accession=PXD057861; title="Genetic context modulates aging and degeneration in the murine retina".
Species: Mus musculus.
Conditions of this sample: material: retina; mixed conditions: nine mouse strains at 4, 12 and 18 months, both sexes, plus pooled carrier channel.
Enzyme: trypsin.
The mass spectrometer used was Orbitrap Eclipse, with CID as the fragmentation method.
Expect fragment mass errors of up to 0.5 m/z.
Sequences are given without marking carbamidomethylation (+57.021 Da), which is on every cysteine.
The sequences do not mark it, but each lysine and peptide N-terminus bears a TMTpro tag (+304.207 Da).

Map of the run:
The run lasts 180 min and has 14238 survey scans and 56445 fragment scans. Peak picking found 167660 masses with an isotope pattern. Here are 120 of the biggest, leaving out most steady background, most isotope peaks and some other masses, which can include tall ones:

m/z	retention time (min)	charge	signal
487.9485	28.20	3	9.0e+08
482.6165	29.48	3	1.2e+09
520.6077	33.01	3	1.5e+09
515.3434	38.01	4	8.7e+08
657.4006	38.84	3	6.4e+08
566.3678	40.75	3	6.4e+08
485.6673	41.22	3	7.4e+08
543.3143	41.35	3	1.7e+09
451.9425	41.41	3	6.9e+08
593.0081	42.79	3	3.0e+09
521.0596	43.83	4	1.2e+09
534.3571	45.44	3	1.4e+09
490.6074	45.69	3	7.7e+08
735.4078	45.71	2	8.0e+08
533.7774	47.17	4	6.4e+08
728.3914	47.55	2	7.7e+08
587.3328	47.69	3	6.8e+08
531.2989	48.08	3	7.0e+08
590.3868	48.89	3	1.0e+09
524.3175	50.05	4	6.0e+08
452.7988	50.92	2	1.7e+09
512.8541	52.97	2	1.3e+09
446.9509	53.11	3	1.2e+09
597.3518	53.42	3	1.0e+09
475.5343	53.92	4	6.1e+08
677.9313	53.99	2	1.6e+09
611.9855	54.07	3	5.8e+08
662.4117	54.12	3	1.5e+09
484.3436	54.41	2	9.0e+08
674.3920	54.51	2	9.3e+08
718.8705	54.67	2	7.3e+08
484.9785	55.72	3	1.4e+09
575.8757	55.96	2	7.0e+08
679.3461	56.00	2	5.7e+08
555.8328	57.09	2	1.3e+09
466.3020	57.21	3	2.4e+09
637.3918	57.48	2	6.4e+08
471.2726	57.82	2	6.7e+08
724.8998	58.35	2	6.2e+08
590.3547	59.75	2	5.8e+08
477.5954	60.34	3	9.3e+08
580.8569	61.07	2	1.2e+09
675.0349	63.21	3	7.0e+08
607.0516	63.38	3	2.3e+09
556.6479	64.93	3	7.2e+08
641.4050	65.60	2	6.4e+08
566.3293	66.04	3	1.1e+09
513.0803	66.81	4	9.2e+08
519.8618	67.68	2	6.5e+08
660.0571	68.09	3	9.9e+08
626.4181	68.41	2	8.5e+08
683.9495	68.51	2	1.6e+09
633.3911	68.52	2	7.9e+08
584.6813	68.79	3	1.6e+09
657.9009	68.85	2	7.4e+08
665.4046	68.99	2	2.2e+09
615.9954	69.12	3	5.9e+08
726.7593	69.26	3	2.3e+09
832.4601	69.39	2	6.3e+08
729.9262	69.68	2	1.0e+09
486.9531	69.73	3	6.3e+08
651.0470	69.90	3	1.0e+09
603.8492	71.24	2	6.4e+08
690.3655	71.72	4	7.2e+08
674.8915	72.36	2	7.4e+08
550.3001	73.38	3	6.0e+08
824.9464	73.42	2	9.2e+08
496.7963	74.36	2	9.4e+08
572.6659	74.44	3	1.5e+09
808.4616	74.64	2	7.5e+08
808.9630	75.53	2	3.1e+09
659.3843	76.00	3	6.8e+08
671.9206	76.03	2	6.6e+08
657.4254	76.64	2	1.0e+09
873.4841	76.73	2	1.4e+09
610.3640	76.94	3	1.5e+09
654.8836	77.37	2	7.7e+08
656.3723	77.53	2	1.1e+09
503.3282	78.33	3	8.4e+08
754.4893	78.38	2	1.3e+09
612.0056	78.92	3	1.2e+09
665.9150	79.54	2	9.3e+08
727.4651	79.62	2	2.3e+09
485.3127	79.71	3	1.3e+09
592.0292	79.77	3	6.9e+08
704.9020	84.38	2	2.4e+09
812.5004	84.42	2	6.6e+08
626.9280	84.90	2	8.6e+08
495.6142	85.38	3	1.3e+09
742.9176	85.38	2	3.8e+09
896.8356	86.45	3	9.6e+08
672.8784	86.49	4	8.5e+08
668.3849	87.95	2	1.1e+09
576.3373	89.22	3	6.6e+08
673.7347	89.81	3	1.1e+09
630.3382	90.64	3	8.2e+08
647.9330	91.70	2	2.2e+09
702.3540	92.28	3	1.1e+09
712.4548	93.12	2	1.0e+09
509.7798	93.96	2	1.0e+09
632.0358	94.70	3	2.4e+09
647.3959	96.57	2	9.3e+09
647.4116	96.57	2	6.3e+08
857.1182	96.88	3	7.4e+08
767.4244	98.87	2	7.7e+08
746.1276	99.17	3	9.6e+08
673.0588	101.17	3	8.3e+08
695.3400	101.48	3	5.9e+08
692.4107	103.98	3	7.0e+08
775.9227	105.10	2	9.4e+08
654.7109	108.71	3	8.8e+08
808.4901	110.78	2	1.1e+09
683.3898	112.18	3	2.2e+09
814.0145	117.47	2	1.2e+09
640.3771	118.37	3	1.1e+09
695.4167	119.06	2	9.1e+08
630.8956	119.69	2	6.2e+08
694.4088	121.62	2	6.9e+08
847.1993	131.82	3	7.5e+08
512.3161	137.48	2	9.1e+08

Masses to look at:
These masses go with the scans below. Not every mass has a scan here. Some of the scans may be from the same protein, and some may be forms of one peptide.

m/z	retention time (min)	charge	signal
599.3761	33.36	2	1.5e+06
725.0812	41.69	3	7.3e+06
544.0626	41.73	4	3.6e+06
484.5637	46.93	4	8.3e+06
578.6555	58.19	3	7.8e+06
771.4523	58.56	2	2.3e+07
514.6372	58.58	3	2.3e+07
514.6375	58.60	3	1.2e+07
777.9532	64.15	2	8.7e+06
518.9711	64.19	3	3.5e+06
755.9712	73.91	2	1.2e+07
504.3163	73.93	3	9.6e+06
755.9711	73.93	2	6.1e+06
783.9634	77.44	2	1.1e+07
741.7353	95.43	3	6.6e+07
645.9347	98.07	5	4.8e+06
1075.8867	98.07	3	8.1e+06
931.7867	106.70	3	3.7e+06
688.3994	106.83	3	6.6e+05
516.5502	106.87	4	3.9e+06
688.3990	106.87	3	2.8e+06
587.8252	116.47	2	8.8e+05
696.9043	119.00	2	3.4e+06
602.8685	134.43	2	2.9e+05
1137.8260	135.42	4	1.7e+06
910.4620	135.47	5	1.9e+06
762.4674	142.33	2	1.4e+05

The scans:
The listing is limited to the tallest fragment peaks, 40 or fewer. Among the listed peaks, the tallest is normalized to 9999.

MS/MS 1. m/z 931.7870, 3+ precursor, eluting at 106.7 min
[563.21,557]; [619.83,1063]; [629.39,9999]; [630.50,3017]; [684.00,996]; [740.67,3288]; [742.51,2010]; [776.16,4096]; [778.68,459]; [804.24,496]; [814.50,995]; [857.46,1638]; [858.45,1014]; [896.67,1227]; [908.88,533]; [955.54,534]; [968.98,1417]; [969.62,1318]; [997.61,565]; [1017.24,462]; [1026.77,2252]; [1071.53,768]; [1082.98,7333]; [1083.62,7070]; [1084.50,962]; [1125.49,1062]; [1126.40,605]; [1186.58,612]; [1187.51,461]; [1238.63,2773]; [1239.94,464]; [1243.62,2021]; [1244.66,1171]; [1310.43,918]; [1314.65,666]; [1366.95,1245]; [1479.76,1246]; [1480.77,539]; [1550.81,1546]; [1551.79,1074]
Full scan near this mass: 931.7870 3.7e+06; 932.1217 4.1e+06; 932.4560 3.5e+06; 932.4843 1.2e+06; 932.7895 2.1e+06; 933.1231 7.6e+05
Call: SEMDETQIQLAGDDVDLPEDLR
P(correct): 99%
Other possibilities: nothing close
Source protein: Complexin-4 (Cplx4, Q80WM3)
Identified fragments:
* 629.39 = y5
* 742.51 = y6
* 857.46 = y7
* 1186.58 = y10
* 1243.62 = y11
* 1314.65 = y12
* 778.68 = y14^2
* 997.61 = b6
* 1125.49 = b7
* 1238.63 = b8
* 619.83 = b8^2
* 684.00 = b9^2
* 1479.76 = b10
* 740.67 = b10^2
* 1550.81 = b11
* 776.16 = b11^2
* 968.98 = b15^2
* 1026.77 = b16^2
* 1082.98 = b17^2
* 1310.43 = b21^2
* 630.50 = y5+i
* 858.45 = y7+i
* 1126.40 = b7+i
* 1187.51 = y10+i
* 1244.66 = y11+i
* 1480.77 = b10+i
* 1551.79 = b11+i

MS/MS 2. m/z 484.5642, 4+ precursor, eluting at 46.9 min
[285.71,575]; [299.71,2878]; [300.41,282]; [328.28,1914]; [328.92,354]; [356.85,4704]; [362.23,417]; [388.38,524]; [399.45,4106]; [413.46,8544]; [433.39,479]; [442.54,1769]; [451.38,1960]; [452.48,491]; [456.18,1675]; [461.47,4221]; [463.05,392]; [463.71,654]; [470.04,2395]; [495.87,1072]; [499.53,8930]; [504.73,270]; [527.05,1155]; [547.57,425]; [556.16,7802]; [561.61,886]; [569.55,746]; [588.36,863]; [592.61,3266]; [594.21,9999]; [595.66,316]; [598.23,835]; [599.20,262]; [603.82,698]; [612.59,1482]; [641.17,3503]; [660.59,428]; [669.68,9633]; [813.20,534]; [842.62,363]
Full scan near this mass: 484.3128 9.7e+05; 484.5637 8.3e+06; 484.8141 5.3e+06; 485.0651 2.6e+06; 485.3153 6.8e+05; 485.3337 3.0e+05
Call: GVHGGLINKK
P(correct): 99%
Other possibilities: nothing close
Source protein: Profilin-1 (Pfn1, P62962)
Identified fragments:
* 451.38 = y1
* 442.54 = y2^2
* 499.53 = y3^2
* 556.16 = y4^2
* 612.59 = y5^2
* 641.17 = y6^2
* 669.68 = y7^2
* 362.23 = b1
* 461.47 = b2
* 598.23 = b3
* 299.71 = b3^2
* 328.28 = b4^2
* 356.85 = b5^2
* 413.46 = b6^2
* 470.04 = b7^2
* 527.05 = b8^2
* 495.87 = b9^3
* 452.48 = y1+i
* 599.20 = b3+i

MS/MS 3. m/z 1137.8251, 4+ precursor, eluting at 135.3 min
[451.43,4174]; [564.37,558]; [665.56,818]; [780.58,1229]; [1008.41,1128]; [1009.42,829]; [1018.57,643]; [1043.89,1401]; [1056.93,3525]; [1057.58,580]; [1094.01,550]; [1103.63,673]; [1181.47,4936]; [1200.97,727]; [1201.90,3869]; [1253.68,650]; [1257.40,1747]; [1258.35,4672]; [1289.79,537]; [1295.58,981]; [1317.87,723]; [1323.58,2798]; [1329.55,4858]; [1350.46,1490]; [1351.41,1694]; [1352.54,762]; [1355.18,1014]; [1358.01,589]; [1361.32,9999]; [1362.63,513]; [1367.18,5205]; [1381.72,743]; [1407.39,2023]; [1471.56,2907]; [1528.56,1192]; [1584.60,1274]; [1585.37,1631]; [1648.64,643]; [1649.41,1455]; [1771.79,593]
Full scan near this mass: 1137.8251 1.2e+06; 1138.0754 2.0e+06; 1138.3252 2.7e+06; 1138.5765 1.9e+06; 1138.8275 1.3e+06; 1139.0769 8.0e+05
Call: MVDEDQDEEEEKDSILGQLQNLQNMDLDTIK
P(correct): 90%
Other possibilities: nothing close
Source protein: Complexin-4 (Cplx4, Q80WM3)
Identified fragments:
* 451.43 = y1
* 564.37 = y2
* 665.56 = y3
* 780.58 = y4
* 1008.41 = y6
* 1253.68 = y8
* 1381.72 = y9
* 1043.89 = b12^2
* 1200.97 = b15^2
* 1350.46 = b18^2
* 1584.60 = b22^2
* 1648.64 = b23^2
* 1257.40 = y27^3 or b16^2
* 1009.42 = y6+i

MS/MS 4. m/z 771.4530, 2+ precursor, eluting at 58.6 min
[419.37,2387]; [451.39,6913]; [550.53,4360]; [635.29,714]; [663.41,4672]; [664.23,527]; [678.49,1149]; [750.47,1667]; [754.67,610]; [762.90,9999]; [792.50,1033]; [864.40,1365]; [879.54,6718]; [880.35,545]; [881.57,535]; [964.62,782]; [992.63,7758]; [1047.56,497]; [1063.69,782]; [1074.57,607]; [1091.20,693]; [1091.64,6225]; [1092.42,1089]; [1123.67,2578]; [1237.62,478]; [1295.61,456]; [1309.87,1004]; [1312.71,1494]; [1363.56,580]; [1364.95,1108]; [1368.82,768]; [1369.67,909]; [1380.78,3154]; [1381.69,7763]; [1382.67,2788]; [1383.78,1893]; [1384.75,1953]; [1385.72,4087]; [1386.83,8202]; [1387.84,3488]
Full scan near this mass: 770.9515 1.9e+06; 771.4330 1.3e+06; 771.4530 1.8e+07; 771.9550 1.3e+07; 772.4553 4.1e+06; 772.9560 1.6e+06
Call: NMISNQVK
P(correct): 99%
Other possibilities: nothing close
Source protein: Complexin-4 (Cplx4, Q80WM3)
Identified fragments:
* 451.39 = y1
* 550.53 = y2
* 678.49 = y3
* 792.50 = y4
* 879.54 = y5
* 992.63 = y6
* 1123.67 = y7
* 419.37 = b1
* 663.41 = b3
* 750.47 = b4
* 864.40 = b5
* 1091.64 = b7
* 1074.57 = b7-NH3
* 635.29 = a3
* 964.62 = a6
* 1063.69 = a7
* 762.90 = parent-H2O^2
* 664.23 = b3+i
* 880.35 = y5+i

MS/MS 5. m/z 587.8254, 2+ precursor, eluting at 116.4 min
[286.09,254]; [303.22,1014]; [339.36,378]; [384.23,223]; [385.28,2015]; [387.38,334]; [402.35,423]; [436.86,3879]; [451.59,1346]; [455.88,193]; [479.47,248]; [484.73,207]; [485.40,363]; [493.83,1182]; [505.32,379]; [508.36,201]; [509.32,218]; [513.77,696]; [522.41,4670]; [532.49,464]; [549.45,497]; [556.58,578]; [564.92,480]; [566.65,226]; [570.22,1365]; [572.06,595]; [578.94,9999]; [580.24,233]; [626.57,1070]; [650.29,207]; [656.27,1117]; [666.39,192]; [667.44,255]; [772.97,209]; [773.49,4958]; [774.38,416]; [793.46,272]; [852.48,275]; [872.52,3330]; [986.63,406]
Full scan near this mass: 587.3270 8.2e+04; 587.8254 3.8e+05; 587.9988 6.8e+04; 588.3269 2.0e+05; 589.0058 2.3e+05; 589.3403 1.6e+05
Call: SSFFVNGL
P(correct): 99%
Other possibilities: nothing close
Source protein: Profilin-1 (Pfn1, P62962)
Identified fragments:
* 303.22 = y3
* 402.35 = y4
* 549.45 = y5
* 479.47 = b2
* 626.57 = b3
* 773.49 = b4
* 872.52 = b5
* 986.63 = b6
* 385.28 = y4-NH3
* 578.94 = parent-H2O^2
* 774.38 = b4+i

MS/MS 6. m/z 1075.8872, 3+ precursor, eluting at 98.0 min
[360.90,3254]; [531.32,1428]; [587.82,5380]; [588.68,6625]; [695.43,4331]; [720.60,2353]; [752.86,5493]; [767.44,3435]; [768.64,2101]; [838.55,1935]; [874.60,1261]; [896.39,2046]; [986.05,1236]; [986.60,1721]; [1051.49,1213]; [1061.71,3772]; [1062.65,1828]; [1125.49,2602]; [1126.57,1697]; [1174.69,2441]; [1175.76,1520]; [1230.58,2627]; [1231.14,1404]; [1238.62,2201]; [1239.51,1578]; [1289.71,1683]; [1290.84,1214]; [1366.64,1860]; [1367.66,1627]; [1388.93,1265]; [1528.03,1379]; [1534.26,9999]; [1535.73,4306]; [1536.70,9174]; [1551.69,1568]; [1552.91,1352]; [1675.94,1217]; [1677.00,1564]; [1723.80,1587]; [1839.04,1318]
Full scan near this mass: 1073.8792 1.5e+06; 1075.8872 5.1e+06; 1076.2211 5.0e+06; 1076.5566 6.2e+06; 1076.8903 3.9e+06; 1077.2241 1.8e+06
Against scan 1, this peptide measures about 432.30 Da heavier. Recurring here: that scan's b7 and b8. Shifted by that mass: scan 1's y5 to 1061.71 (y6 here), y6 to 1174.69 (y7 here), y7 to 1289.71 (y8 here), y11 to 1675.94 (y12 here).
Call: SEMDETQIQLAGDDVDLPEDLRK
P(correct): 99%
Other possibilities: nothing close
Source protein: Complexin-4 (Cplx4, Q80WM3)
Identified fragments:
* 720.60 = y3
* 360.90 = y3^2
* 1061.71 = y6
* 531.32 = y6^2
* 1174.69 = y7
* 587.82 = y7^2
* 1289.71 = y8
* 1388.93 = y9
* 752.86 = y10^2
* 1675.94 = y12
* 838.55 = y12^2
* 1051.49 = y16^2
* 1230.58 = y19^2
* 767.44 = b4
* 896.39 = b5
* 1125.49 = b7
* 1238.62 = b8
* 1366.64 = b9
* 768.64 = b4+i
* 1062.65 = y6+i
* 1126.57 = b7+i
* 1175.76 = y7+i
* 1239.51 = b8+i
* 1290.84 = y8+i
* 1367.66 = b9+i
* 1677.00 = y12+i

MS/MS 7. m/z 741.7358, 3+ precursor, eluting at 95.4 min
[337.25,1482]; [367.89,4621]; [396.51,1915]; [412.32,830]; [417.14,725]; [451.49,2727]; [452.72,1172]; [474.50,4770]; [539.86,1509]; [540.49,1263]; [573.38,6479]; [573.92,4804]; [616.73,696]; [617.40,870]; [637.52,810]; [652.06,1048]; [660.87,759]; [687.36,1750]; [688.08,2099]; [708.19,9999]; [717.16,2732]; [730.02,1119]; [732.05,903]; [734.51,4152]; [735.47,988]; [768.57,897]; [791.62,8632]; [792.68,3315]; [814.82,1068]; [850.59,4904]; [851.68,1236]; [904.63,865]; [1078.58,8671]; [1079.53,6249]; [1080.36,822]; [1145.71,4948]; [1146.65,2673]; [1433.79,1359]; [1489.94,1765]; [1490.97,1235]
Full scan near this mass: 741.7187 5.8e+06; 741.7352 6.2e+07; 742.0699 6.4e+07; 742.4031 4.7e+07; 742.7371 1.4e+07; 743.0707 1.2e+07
Call: MAQTNPMPGSLGPWK
P(correct): 99%
Other possibilities: nothing close
Source protein: Beta-A3/A1 crystallin protein (Cryba1, Q9QXC6)
Identified fragments:
* 451.49 = y1
* 637.52 = y2
* 734.51 = y3
* 367.89 = y3^2
* 791.62 = y4
* 396.51 = y4^2
* 904.63 = y5
* 1145.71 = y8
* 573.38 = y8^2
* 687.36 = y10^2
* 850.59 = b5
* 474.50 = b6^2
* 1078.58 = b7
* 539.86 = b7^2
* 616.73 = b9^2
* 717.16 = b11^2
* 1489.94 = b12
* 708.19 = b11-H2O^2
* 735.47 = y3+i
* 792.68 = y4+i
* 851.68 = b5+i
* 1079.53 = b7+i
* 1146.65 = y8+i
* 1490.97 = b12+i

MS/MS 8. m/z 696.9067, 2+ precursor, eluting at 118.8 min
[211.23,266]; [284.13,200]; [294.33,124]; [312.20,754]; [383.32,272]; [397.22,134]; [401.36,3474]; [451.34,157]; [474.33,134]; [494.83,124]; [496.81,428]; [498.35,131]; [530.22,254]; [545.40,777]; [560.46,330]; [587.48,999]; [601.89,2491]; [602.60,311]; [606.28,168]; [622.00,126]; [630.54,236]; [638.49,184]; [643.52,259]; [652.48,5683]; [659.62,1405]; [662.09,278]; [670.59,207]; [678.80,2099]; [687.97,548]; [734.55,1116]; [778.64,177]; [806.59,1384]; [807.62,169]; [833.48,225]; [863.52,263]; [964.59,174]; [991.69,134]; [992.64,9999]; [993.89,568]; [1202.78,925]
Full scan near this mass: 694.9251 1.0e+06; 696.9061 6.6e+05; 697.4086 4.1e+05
Call: GVVVFGEPITA
P(correct): 99%
Other possibilities: nothing close
Source protein: Dihydropyrimidinase-related protein 4 (Dpysl4, O35098)
Identified fragments:
* 401.36 = y4
* 530.22 = y5
* 587.48 = y6
* 734.55 = y7
* 833.48 = y8
* 560.46 = b3
* 659.62 = b4
* 806.59 = b5
* 863.52 = b6
* 992.64 = b7
* 1202.78 = b9
* 383.32 = y4-H2O
* 687.97 = parent-H2O^2
* 807.62 = b5+i

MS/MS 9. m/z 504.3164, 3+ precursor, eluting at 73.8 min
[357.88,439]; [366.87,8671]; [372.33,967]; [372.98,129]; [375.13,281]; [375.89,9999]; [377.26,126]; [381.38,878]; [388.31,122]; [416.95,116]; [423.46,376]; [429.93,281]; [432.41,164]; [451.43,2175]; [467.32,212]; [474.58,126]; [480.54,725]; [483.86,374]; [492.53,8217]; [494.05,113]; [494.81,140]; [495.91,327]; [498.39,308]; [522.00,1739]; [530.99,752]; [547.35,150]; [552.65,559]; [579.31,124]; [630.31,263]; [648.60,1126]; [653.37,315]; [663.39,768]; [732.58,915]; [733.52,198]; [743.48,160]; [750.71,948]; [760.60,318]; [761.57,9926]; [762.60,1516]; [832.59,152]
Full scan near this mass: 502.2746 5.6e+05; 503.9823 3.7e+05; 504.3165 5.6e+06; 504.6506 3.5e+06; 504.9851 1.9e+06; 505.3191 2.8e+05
Call: LETLPTTK
P(correct): 99%
Other possibilities: nothing close
Source protein: Beta-A3/A1 crystallin protein (Cryba1, Q9QXC6)
Identified fragments:
* 451.43 = y1
* 552.65 = y2
* 653.37 = y3
* 750.71 = y4
* 375.89 = y4^2
* 648.60 = b3
* 761.57 = b4
* 381.38 = b4^2
* 429.93 = b5^2
* 480.54 = b6^2
* 530.99 = b7^2
* 732.58 = y4-H2O
* 366.87 = y4-H2O^2
* 423.46 = y5-H2O^2
* 372.33 = b4-H2O^2
* 522.00 = b7-H2O^2
* 733.52 = y4-H2O+i
* 762.60 = b4+i

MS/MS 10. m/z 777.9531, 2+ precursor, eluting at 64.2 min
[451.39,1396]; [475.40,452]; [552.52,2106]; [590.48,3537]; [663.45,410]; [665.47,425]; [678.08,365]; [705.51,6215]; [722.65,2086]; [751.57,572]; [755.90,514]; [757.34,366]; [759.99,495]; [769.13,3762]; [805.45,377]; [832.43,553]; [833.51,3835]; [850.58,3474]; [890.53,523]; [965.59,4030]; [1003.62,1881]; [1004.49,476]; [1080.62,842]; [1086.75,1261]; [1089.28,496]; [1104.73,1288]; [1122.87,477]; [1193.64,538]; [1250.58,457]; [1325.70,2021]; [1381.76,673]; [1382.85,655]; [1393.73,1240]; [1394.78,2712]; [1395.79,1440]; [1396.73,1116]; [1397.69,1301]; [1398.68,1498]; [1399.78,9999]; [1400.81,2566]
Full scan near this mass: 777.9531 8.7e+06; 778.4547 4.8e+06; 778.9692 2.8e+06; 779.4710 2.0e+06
Call: GLDDQGLTK
P(correct): 99%
Other possibilities: nothing close
Source protein: Polypyrimidine tract-binding protein 2 (Ptbp2, Q91Z31)
Identified fragments:
* 451.39 = y1
* 552.52 = y2
* 665.47 = y3
* 722.65 = y4
* 850.58 = y5
* 965.59 = y6
* 1080.62 = y7
* 1193.64 = y8
* 475.40 = b2
* 590.48 = b3
* 705.51 = b4
* 833.51 = b5
* 890.53 = b6
* 1003.62 = b7
* 1104.73 = b8
* 1086.75 = b8-H2O
* 805.45 = a5
* 769.13 = parent-H2O^2
* 1004.49 = b7+i

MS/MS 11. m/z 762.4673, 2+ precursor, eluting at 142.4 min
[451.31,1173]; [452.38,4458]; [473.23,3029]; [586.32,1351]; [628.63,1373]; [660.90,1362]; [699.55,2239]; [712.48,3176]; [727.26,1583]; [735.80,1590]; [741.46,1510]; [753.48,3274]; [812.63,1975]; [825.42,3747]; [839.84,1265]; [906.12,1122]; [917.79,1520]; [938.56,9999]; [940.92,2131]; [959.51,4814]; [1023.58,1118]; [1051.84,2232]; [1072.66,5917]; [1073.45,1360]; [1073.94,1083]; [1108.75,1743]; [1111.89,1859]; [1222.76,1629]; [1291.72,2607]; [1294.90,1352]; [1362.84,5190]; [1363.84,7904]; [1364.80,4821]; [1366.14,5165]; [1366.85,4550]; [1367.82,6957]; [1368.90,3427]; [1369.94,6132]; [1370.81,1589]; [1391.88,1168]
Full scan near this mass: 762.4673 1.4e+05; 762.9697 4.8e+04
Call: FLFILLGPSGR
P(correct): 99%
Other possibilities: nothing close
Source protein: Electrogenic sodium bicarbonate cotransporter 4 (Slc4a5, E9Q3M5)
Identified fragments:
* 473.23 = y5
* 586.32 = y6
* 699.55 = y7
* 812.63 = y8
* 959.51 = y9
* 1072.66 = y10
* 452.38 = b1
* 712.48 = b3
* 825.42 = b4
* 938.56 = b5
* 1051.84 = b6
* 1108.75 = b7
* 753.48 = parent-H2O^2

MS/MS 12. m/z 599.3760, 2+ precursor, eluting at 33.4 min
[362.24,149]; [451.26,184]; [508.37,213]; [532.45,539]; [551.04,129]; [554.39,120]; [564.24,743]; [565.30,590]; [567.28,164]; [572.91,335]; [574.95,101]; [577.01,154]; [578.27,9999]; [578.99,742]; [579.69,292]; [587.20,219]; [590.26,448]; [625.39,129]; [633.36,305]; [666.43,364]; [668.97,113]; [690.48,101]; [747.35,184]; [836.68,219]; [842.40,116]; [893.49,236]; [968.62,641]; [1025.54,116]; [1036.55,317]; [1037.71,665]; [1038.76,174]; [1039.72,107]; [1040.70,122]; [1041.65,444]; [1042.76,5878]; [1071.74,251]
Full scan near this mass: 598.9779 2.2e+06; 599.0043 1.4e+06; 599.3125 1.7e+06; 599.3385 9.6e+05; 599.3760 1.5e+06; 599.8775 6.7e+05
Call: GAVSAGK
P(correct): 90%
Other possibilities: nothing close
Source protein: Ankyrin repeat and LEM domain-containing protein 1 (Ankle1, A8VU90)
Identified fragments:
* 508.37 = y2
* 666.43 = y4
* 836.68 = y6
* 532.45 = b3

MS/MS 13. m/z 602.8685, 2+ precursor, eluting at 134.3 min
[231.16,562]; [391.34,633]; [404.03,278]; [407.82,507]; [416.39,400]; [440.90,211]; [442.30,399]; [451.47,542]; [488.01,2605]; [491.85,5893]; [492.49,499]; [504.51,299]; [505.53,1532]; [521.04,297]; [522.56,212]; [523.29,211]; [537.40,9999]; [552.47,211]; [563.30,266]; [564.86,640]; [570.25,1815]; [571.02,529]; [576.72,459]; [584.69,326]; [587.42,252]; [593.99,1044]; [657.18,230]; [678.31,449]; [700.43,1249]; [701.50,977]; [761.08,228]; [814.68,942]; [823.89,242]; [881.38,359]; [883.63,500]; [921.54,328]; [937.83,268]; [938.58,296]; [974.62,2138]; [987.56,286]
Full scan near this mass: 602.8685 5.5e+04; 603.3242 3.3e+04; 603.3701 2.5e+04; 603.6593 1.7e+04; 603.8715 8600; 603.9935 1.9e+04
Call: VTVPLMGAI
P(correct): 60%
Other possibilities: nothing close
Source protein: Ubiquitin carboxyl-terminal hydrolase 4 (Usp4, P35123), if the peptide is right
Identified fragments:
* 391.34 = y4
* 504.51 = y5
* 700.43 = y7
* 505.53 = b2
* 814.68 = b5
* 576.72 = a3
* 974.62 = a7
* 593.99 = parent-H2O^2

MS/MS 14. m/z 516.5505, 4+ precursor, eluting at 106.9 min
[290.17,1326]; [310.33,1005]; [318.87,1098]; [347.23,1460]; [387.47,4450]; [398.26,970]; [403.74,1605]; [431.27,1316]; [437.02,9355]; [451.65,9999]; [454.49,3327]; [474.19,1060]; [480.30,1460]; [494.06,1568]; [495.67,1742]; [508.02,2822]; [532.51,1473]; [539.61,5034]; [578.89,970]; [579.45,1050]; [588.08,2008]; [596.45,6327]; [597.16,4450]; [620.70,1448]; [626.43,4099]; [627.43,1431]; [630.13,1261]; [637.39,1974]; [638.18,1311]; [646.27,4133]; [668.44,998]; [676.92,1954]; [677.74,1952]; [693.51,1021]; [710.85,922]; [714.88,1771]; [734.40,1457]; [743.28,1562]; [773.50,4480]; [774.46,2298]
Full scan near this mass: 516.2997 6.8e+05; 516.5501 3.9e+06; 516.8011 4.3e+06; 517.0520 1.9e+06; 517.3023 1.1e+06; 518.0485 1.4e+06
Call: SSFFVNGLTLGGQK
P(correct): 99%
Other possibilities: nothing close
Source protein: Profilin-1 (Pfn1, P62962)
Identified fragments:
* 579.45 = y2
* 318.87 = y3^2
* 693.51 = y4
* 454.49 = y6^2
* 539.61 = y8^2
* 596.45 = y9^2
* 646.27 = y10^2
* 626.43 = b3
* 773.50 = b4
* 578.89 = b8^2
* 743.28 = b12^2
* 627.43 = b3+i
* 774.46 = b4+i

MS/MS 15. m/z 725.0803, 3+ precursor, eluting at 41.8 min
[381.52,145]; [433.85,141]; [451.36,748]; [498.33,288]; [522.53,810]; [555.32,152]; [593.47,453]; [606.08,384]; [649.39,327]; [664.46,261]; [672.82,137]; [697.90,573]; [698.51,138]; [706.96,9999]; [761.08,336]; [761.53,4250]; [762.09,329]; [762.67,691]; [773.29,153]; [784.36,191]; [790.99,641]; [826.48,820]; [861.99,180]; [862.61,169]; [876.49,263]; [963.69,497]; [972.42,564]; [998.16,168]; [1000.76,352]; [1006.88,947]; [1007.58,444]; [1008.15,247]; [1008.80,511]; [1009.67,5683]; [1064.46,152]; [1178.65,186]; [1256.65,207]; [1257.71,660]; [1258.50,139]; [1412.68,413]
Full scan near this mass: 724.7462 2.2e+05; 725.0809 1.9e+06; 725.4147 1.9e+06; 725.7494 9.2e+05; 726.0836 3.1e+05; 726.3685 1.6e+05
Call: KEEGGTSDPAAAK
P(correct): 99%
Other possibilities: nothing close
Source protein: Complexin-4 (Cplx4, Q80WM3)
Identified fragments:
* 451.36 = y1
* 522.53 = y2
* 593.47 = y3
* 664.46 = y4
* 761.53 = y5
* 876.49 = y6
* 963.69 = y7
* 1178.65 = y10
* 498.33 = b3^2
* 606.08 = b6^2
* 649.39 = b7^2
* 1412.68 = b8
* 706.96 = b8^2
* 790.99 = b10^2
* 826.48 = b11^2
* 697.90 = b8-H2O^2

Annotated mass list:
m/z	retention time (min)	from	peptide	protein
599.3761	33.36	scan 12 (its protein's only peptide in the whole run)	GAVSAGK	Ankle1 (rests on one peptide)
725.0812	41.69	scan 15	KEEGGTSDPAAAK	Cplx4
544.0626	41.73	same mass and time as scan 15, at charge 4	KEEGGTSDPAAAK	Cplx4
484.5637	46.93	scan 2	GVHGGLINKK	Pfn1
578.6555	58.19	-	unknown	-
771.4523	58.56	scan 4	NMISNQVK	Cplx4
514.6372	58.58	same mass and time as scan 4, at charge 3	NMISNQVK	Cplx4
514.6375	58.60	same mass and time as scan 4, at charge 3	NMISNQVK	Cplx4
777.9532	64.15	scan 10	GLDDQGLTK	Ptbp2
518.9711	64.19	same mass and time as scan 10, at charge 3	GLDDQGLTK	Ptbp2
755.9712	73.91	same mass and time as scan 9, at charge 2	LETLPTTK	Cryba1
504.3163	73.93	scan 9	LETLPTTK	Cryba1
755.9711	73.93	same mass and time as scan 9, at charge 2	LETLPTTK	Cryba1
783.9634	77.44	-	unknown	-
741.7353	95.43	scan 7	MAQTNPMPGSLGPWK	Cryba1
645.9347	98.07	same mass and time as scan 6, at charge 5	SEMDETQIQLAGDDVDLPEDLRK	Cplx4
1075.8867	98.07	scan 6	SEMDETQIQLAGDDVDLPEDLRK	Cplx4
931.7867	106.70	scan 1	SEMDETQIQLAGDDVDLPEDLR	Cplx4
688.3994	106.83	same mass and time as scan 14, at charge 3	SSFFVNGLTLGGQK	Pfn1
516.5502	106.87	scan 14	SSFFVNGLTLGGQK	Pfn1
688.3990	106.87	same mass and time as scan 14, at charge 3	SSFFVNGLTLGGQK	Pfn1
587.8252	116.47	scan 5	SSFFVNGL	Pfn1
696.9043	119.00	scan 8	GVVVFGEPITA	Dpysl4
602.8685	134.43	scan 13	VTVPLMGAI (uncertain)	Usp4, if the peptide is right
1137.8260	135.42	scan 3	MVDEDQDEEEEKDSILGQLQNLQNMDLDTIK	Cplx4
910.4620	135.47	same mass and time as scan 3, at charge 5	MVDEDQDEEEEKDSILGQLQNLQNMDLDTIK	Cplx4
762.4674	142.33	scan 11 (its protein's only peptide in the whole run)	FLFILLGPSGR	Slc4a5 (rests on one peptide)

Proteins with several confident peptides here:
- Scans 1, 3, 4, 6 and 15: 5 peptides of Complexin-4 (Cplx4, Q80WM3). These scans cover residues 7-14, 26-38 and 86-139 of its 160 residues.
- Scans 2, 5 and 14: 3 peptides of Profilin-1 (Pfn1, P62962). These scans cover residues 57-70 and 118-127 of its 140 residues.
- Scans 7 and 9: 2 peptides of Beta-A3/A1 crystallin protein (Cryba1, Q9QXC6). These scans cover residues 10-32 of its 215 residues.